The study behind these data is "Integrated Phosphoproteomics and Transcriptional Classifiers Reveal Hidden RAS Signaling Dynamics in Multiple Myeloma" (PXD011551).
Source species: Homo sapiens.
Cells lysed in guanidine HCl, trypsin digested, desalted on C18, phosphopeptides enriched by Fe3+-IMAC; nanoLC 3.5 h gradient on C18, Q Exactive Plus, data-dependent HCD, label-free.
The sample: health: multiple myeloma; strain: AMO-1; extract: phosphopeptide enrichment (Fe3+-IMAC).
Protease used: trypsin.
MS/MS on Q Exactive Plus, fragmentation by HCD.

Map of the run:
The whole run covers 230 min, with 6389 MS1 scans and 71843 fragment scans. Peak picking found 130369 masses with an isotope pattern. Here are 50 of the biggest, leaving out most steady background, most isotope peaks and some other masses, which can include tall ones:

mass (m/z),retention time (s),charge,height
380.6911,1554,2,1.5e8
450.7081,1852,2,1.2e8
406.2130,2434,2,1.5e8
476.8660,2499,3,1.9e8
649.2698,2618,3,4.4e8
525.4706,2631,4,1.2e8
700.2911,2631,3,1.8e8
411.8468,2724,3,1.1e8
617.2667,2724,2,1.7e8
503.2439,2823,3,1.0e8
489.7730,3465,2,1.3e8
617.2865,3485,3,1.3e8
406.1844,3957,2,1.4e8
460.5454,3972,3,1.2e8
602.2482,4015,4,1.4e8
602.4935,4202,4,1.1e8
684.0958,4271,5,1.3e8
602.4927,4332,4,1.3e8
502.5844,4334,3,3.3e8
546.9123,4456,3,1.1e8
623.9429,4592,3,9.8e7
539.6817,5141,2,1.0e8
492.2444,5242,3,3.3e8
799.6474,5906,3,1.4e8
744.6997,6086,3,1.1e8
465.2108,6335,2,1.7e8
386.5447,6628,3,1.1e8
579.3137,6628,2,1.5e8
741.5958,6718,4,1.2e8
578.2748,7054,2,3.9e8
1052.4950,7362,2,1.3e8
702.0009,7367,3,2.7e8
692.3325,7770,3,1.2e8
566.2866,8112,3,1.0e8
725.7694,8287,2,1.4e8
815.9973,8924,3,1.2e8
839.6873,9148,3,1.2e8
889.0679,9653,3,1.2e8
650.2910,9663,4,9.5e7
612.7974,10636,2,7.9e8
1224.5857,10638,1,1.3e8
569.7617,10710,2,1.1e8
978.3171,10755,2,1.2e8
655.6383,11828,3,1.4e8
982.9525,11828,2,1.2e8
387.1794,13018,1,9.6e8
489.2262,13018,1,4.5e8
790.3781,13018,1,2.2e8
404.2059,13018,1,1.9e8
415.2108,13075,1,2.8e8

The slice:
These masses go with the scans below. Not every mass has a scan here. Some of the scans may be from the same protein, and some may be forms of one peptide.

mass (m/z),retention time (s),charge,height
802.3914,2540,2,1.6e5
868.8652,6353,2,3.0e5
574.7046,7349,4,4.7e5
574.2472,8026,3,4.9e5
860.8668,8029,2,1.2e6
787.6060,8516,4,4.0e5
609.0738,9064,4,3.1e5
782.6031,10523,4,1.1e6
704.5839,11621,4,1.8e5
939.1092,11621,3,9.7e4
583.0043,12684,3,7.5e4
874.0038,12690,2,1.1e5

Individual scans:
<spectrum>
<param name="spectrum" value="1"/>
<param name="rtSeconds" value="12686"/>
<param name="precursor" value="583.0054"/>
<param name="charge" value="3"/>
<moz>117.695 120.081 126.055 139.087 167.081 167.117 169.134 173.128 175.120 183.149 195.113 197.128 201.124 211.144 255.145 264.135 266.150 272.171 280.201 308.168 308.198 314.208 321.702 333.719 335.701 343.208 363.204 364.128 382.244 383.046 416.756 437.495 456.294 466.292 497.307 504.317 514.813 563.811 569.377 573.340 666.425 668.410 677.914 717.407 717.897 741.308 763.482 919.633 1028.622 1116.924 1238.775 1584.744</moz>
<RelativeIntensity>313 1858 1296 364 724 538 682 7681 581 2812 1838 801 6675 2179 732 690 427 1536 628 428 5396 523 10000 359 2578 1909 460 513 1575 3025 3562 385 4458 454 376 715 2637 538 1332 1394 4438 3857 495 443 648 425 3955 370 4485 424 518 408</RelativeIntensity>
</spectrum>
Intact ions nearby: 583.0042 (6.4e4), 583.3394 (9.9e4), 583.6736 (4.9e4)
First choice: SLIPPIPVS(ph)PPILAPR, 99%
Protein: DNA-binding protein RFX5 (RFX5, P48382)
Peak identities: 167.117 (PP-CO internal), 169.134 (PV-CO internal), 173.128 (a2), 175.120 (y1), 183.149 (IP-CO internal), 195.113 (PP internal), 197.128 (PV internal), 201.124 (b2), 211.144 (IP internal), 255.145 (y2-NH3), 272.171 (y2), 308.198 (IPP internal), 314.208 (b3), 333.719 (y6²⁺), 343.208 (y3), 364.128 (PVS(ph) internal), 382.244 (y7²⁺), 416.756 (y8-H3PO4²⁺), 456.294 (y4), 466.292 (y9-H3PO4²⁺), 504.317 (PPIPV internal), 514.813 (y10-H3PO4²⁺), 563.811 (y10²⁺), 569.377 (y5), 666.425 (y6), 668.410 (y13-H3PO4²⁺), 717.407 (y13²⁺), 763.482 (y7), 1028.622 (y10-H3PO4), 1238.775 (y12-H3PO4)

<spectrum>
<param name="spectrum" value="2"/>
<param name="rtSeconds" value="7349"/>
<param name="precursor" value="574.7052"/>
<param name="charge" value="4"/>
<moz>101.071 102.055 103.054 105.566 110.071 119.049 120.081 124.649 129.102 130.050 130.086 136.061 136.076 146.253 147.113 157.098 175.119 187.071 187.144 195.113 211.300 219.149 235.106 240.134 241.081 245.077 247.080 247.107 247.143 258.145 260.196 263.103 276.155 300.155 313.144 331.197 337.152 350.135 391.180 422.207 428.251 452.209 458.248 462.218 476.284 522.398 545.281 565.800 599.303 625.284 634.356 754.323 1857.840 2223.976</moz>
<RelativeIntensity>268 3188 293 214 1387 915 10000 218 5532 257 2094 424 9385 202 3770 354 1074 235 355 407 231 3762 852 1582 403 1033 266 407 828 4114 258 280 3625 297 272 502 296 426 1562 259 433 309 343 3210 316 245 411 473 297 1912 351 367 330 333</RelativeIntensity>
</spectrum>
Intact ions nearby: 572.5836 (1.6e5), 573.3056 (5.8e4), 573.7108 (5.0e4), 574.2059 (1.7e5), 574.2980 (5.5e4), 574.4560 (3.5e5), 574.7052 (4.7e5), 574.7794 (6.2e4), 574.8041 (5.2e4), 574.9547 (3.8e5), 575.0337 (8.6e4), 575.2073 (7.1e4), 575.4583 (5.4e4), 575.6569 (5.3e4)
First choice: not identified

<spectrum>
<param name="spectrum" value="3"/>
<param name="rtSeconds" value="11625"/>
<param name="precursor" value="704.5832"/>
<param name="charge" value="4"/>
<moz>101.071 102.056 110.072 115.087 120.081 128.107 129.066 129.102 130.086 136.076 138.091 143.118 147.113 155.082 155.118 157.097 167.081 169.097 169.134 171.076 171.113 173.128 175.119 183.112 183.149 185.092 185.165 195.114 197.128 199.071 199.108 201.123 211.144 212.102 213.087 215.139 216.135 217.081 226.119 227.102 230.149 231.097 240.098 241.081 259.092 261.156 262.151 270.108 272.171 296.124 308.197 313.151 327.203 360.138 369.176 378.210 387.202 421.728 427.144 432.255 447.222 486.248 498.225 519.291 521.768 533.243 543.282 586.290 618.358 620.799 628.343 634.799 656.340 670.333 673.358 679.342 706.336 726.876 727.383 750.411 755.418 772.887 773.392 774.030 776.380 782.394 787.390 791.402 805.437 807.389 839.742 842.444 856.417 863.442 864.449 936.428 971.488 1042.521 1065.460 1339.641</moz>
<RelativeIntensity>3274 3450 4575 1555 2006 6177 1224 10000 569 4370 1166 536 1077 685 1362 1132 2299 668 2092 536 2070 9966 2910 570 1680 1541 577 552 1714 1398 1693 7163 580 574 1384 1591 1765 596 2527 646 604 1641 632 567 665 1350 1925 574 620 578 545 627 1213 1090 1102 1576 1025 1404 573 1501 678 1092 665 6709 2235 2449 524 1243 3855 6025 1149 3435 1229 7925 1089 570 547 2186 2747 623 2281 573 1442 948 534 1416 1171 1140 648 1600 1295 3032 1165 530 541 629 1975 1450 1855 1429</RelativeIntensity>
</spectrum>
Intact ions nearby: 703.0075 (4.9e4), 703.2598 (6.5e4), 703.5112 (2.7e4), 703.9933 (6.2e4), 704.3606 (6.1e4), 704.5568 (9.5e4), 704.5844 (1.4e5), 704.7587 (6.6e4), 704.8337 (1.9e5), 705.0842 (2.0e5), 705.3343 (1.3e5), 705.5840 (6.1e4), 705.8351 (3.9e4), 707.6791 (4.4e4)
First choice: VTPTKESYTEEIVS(ph)EAESHVSGISR, 99%
Protein: Deoxynucleotidyltransferase terminal-interacting protein 2 (DNTTIP2, Q5QJE6)
Peak identities: 102.056 (Imm-E), 110.072 (Imm-H), 136.076 (Imm-Y), 143.118 (GI-CO internal), 171.113 (GI internal), 173.128 (a2), 175.119 (y1), 183.112 (b2-H2O), 199.071 (ES-H2O internal), 199.108 (TP internal), 201.123 (b2), 213.087 (TE-H2O internal), 217.081 (ES internal), 230.149 (TK internal), 231.097 (TE internal), 241.081 (EE-H2O internal), 259.092 (EE internal), 262.151 (y2), 327.203 (PTK internal), 360.138 (TEE internal), 378.210 (y7²⁺), 421.728 (y8²⁺), 432.255 (y4), 486.248 (y9²⁺), 519.291 (y5), 521.768 (y10²⁺), 586.290 (y11²⁺), 618.358 (y6), 620.799 (y12-H3PO4²⁺), 670.333 (y13-H3PO4²⁺), 706.336 (PTKESY internal), 726.876 (y14-H3PO4²⁺), 727.383 (y14-H3PO4²⁺ 13C), 755.418 (y7), 791.402 (y15-H3PO4²⁺), 842.444 (y8), 971.488 (y9), 1042.521 (y10), 1339.641 (y13-H3PO4)

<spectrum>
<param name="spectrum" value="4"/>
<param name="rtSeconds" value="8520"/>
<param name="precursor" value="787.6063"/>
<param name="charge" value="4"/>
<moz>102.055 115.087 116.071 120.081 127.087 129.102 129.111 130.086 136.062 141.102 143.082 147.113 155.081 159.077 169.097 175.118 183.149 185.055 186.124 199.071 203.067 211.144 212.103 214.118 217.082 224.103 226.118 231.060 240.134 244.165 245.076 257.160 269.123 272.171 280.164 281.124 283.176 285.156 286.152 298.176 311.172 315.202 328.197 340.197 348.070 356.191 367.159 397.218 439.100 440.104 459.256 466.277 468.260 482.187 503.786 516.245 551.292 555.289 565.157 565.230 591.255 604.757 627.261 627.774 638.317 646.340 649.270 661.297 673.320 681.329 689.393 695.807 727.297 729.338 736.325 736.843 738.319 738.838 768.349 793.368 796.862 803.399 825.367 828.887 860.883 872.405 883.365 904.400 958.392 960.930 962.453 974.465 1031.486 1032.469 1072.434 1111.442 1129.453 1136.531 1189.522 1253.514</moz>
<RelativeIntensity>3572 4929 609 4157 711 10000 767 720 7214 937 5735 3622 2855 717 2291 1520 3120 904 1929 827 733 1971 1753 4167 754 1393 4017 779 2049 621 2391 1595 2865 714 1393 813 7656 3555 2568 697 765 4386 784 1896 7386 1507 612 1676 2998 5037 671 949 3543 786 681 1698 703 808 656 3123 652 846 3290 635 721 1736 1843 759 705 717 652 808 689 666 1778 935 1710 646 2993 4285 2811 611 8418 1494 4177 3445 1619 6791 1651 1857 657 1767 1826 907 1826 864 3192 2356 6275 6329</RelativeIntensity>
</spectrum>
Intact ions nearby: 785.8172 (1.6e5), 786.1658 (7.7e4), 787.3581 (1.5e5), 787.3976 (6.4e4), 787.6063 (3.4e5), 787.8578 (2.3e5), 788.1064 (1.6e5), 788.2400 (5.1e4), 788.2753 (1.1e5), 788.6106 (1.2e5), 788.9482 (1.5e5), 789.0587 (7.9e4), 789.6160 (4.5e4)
First choice: RES(ph)LTSFGNGPLSAGGPGKPGGGGGGSGSSSM(ox)SR as its M+1 isotope, 85% / something unlisted, 15%
Protein: Inositol 1,4,5-trisphosphate-gated calcium channel ITPR1 (ITPR1, Q14643)
Peak identities: 102.055 (Imm-E), 120.081 (Imm-F), 129.111 (a1), 175.118 (y1), 212.103 (GGP internal), 269.123 (b2-NH3), 280.164 (PLS-H2O internal), 283.176 (PGK internal), 285.156 (b5-H3PO4²⁺), 286.152 (b2), 298.176 (PLS internal), 340.197 (GPGK internal), 468.260 (b4-H3PO4), 516.245 (b10-H3PO4²⁺), 565.230 (b10²⁺), 604.757 (b11-H2O²⁺), 627.261 (y15²⁺), 649.270 (b5-H2O), 661.297 (b12-H2O²⁺), 673.320 (y24³⁺), 727.297 (y7), 768.349 (y18²⁺), 793.368 (y20-CH4SO²⁺), 796.862 (y19²⁺), 803.399 (b7-H3PO4), 825.367 (y20²⁺), 828.887 (y21-CH4SO²⁺), 860.883 (y21²⁺), 872.405 (y22-CH4SO²⁺), 883.365 (b7-H2O), 904.400 (y22²⁺), 958.392 (b8), 960.930 (y23²⁺), 974.465 (b9-H3PO4), 1031.486 (b10-H3PO4), 1072.434 (b9), 1111.442 (b10-H2O), 1129.453 (b10), 1189.522 (y15-CH4SO), 1253.514 (y15)

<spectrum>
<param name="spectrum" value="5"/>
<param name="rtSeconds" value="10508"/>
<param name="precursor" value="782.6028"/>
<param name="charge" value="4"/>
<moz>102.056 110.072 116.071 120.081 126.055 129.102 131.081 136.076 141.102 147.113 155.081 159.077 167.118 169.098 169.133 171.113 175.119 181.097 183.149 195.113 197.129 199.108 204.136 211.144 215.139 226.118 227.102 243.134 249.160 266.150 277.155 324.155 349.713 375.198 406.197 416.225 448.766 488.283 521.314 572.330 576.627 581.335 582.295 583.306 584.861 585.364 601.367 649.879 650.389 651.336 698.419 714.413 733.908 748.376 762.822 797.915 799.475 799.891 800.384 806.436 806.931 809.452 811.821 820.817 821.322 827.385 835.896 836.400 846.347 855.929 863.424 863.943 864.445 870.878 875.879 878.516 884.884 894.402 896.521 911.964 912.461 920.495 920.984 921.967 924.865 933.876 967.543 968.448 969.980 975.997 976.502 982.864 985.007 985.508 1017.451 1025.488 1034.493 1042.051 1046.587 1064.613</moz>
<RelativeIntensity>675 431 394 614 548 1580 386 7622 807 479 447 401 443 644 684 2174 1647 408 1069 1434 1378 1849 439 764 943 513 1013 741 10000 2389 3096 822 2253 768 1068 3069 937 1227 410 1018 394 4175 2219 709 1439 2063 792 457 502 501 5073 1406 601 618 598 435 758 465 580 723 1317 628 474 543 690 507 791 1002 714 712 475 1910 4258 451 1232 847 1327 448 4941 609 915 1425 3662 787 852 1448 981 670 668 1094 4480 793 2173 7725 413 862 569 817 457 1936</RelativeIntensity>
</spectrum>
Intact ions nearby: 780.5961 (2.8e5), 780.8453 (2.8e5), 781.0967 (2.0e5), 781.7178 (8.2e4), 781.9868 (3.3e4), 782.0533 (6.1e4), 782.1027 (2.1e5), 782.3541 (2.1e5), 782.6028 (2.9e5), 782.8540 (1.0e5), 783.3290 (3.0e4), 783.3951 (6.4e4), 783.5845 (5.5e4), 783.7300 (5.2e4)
First choice: unidentified

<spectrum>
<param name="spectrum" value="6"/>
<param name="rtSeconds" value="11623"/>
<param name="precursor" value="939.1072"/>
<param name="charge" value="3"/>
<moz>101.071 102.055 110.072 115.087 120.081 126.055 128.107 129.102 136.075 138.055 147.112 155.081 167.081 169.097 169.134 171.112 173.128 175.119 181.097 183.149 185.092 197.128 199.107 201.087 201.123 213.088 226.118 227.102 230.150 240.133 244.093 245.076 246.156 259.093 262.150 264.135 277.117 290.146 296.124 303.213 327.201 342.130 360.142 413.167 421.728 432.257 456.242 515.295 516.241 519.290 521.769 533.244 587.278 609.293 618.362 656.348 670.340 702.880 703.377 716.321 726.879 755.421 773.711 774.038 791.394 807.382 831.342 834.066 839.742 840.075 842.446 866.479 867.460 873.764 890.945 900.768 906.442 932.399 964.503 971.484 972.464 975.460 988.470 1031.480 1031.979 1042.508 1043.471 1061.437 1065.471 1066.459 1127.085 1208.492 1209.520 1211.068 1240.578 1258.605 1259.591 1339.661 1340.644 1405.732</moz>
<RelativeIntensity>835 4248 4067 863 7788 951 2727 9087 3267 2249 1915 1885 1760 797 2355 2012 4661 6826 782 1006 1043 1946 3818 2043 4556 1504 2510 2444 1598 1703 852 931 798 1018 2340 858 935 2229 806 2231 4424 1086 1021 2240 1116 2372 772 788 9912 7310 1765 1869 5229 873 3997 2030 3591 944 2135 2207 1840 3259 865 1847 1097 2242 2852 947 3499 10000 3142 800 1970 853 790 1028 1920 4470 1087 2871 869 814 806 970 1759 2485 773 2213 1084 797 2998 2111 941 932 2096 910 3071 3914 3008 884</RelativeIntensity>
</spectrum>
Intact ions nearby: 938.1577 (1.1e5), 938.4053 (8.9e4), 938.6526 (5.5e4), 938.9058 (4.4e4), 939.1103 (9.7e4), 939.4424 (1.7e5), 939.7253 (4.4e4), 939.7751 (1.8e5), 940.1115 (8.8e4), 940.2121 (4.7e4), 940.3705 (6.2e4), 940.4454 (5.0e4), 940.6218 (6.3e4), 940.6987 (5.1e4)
Same neutral mass as scan 3, in a different charge state and at about the same time. Shared peaks include that scan's y4, y5, y6, y7, y8, y8²⁺, y9 and y10²⁺.
First choice: VTPTKESYTEEIVS(ph)EAESHVSGISR, 99%
Protein: Deoxynucleotidyltransferase terminal-interacting protein 2 (DNTTIP2, Q5QJE6)
Peak identities: 102.055 (Imm-E), 110.072 (Imm-H), 136.075 (Imm-Y), 173.128 (a2), 175.119 (y1), 201.123 (b2), 262.150 (y2), 327.201 (PTK internal), 342.130 (TEE-H2O internal), 360.142 (TEE internal), 421.728 (y8²⁺), 432.257 (y4), 456.242 (PTKE internal), 519.290 (y5), 521.769 (y10²⁺), 618.362 (y6), 670.340 (y13-H3PO4²⁺), 726.879 (y14-H3PO4²⁺), 755.421 (y7), 791.394 (y15-H3PO4²⁺), 842.446 (y8), 906.442 (b8), 971.484 (y9), 1031.480 (y19-H3PO4²⁺), 1031.979 (y19-H3PO4²⁺ 13C), 1240.578 (y12-H3PO4), 1259.591 (y22²⁺), 1339.661 (y13-H3PO4)

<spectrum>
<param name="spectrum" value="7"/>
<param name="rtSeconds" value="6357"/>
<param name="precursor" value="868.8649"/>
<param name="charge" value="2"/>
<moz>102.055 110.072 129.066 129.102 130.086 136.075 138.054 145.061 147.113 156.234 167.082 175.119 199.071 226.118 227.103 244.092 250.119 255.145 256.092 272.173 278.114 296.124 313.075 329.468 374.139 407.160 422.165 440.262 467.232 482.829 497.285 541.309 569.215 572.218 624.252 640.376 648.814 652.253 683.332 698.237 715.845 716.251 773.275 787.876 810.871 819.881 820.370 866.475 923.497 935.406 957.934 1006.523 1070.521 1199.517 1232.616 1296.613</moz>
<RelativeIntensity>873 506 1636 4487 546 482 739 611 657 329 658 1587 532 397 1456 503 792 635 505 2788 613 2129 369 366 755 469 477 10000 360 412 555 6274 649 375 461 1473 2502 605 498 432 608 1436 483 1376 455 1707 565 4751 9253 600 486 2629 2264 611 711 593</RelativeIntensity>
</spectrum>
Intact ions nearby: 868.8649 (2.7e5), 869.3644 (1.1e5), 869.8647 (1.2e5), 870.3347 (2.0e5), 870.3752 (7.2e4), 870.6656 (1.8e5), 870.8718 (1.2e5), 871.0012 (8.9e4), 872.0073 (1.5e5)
First choice: GSES(ph)PEM(ox)GPEVTPAPR, 99%
Protein: DNA-binding protein RFX5 (RFX5, P48382)
Peak identities: 102.055 (Imm-E), 145.061 (b2), 175.119 (y1), 227.103 (PE internal), 255.145 (y2-NH3), 256.092 (b3-H2O), 272.173 (y2), 374.139 (PEM(ox) internal), 440.262 (y4), 541.309 (y5), 569.215 (b6-H3PO4), 640.376 (y6), 648.814 (y12²⁺), 683.332 (y13-H3PO4²⁺), 716.251 (b7-H3PO4), 773.275 (b8-H3PO4), 819.881 (p-H3PO4²⁺), 866.475 (y8), 923.497 (y9), 1070.521 (y10), 1296.613 (y12)

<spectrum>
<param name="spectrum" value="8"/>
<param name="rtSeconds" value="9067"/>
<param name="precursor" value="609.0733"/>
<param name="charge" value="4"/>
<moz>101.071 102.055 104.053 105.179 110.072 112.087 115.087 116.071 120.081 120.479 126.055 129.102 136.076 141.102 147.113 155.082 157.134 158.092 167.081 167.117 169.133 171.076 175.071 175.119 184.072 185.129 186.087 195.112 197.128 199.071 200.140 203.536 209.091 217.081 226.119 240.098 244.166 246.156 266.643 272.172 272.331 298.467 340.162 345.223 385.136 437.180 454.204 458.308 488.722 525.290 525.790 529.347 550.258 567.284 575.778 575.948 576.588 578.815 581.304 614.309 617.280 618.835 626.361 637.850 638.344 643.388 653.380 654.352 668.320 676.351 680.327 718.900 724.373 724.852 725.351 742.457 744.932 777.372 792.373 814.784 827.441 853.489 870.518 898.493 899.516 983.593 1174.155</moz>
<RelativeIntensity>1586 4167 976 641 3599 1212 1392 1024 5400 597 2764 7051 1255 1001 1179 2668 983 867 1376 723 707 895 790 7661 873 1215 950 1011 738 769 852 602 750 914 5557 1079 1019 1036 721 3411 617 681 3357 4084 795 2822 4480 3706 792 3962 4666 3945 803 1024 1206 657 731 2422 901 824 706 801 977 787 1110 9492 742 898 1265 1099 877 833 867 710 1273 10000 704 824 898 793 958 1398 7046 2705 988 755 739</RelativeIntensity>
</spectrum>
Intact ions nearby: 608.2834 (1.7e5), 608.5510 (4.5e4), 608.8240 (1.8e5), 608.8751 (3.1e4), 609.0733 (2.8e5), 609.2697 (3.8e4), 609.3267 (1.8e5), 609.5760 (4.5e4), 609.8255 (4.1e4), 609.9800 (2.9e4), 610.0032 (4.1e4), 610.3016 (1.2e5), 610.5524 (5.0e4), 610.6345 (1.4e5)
First choice: KKS(ph)VVESSAPGANNLQVNALVAR as its M+1 isotope, 35% / KKSVVES(ph)SAPGANNLQVNALVAR as its M+1 isotope, 35% / KKSVVESS(ph)APGANNLQVNALVAR as its M+1 isotope, 25%
Protein: DNA-binding protein RFX5 (RFX5, P48382)
Peak identities (best match): 101.071 (Imm-Q), 102.055 (Imm-E), 112.087 (Imm-R-NH3), 129.102 (b2²⁺), 155.082 (PG internal), 157.134 (AL-CO internal), 158.092 (y1-NH3), 175.071 (SS internal), 175.119 (y1), 185.129 (AL internal), 186.087 (AN internal), 199.071 (ES-H2O internal), 217.081 (ES internal), 226.119 (APG internal), 246.156 (y2), 340.162 (PGAN internal), 345.223 (y3), 454.204 (PGANN internal), 458.308 (y4), 529.347 (y5), 567.284 (PGANNL internal), 575.778 (b11²⁺), 626.361 (y6-NH3), 643.388 (y6), 668.320 (b13²⁺), 676.351 (b14-H3PO4²⁺), 718.900 (y14²⁺), 742.457 (y7), 853.489 (y8-NH3), 870.518 (y8), 898.493 (b9-H3PO4), 983.593 (y9)

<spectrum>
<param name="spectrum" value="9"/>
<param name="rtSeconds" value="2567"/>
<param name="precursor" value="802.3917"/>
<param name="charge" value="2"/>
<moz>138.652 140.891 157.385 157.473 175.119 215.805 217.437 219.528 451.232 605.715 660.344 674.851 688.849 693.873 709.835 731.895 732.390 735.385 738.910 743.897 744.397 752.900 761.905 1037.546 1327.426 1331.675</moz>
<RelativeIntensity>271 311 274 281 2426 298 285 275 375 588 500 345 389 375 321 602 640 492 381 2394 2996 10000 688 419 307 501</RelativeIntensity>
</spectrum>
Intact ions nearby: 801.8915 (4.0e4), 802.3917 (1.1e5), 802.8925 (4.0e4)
First choice: no reliable match

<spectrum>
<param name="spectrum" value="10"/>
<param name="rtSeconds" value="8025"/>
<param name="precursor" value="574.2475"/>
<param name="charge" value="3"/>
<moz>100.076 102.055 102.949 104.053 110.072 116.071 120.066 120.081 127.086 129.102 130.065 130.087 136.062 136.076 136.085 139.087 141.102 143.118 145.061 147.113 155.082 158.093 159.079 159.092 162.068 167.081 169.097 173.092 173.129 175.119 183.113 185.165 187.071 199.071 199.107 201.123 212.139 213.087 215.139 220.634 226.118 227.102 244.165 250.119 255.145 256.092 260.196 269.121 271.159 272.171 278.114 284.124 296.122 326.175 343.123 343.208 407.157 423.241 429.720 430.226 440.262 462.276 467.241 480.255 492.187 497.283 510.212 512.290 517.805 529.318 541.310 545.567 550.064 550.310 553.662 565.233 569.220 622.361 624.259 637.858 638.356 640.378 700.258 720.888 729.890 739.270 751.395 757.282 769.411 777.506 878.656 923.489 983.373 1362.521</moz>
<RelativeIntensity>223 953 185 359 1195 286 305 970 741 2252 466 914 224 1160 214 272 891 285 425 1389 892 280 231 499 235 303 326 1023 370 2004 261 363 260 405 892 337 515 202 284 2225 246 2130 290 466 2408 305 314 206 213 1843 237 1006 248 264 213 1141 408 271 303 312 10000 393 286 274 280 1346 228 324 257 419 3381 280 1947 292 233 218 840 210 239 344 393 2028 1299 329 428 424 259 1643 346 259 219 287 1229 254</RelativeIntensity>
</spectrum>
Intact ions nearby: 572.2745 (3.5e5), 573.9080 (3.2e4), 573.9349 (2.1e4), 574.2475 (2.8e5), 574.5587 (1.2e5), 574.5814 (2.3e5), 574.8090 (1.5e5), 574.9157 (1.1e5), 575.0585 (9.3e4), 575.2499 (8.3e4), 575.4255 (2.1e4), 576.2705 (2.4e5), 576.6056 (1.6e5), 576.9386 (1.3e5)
Relative to scan 7, the neutral mass is about 15.99 Da lighter. Shared peaks include that scan's b2, y1, y2, y4, y5, y6 and y9.
First choice: GSES(ph)PEMGPEVTPAPR, 98%
Protein: DNA-binding protein RFX5 (RFX5, P48382)
Peak identities: 102.055 (Imm-E), 104.053 (Imm-M), 127.086 (GP-CO internal), 141.102 (PA-CO internal), 145.061 (b2), 155.082 (GP internal), 158.093 (y1-NH3), 169.097 (PA internal), 173.129 (VT-CO internal), 175.119 (y1), 183.113 (VT-H2O internal), 199.107 (TP internal), 201.123 (VT internal), 220.634 (y4²⁺), 227.102 (PE internal), 255.145 (y2-NH3), 256.092 (b3-H2O), 271.159 (y5²⁺), 272.171 (y2), 284.124 (GPE internal), 343.123 (b4-H3PO4), 343.208 (y3), 440.262 (y4), 541.310 (y5), 569.220 (b6-H3PO4), 622.361 (y6-H2O), 640.378 (y6), 700.258 (b7-H3PO4), 757.282 (b8-H3PO4), 923.489 (y9), 983.373 (b10-H3PO4)

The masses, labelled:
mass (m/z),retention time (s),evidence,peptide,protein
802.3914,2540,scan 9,unlabelled,-
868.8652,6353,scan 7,GSES(ph)PEM(ox)GPEVTPAPR,RFX5
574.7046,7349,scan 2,unlabelled,-
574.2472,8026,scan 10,GSES(ph)PEMGPEVTPAPR,RFX5
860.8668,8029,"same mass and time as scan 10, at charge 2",GSES(ph)PEMGPEVTPAPR,RFX5
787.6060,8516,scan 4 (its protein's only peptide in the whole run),RES(ph)LTSFGNGPLSAGGPGKPGGGGGGSGSSSM(ox)SR as its M+1 isotope,ITPR1 (rests on one peptide)
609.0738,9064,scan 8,KKS(ph)VVESSAPGANNLQVNALVAR as its M+1 isotope (site uncertain),RFX5
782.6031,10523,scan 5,unlabelled,-
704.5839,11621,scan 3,VTPTKESYTEEIVS(ph)EAESHVSGISR,DNTTIP2
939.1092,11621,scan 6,VTPTKESYTEEIVS(ph)EAESHVSGISR,DNTTIP2
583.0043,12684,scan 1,SLIPPIPVS(ph)PPILAPR,RFX5
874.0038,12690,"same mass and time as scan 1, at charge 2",SLIPPIPVS(ph)PPILAPR,RFX5

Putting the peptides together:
- Scans 1, 7, 8 and 10: 3 peptides of DNA-binding protein RFX5 (RFX5, P48382). These scans cover residues 182-197, 306-328 and 339-354 of its 616 residues.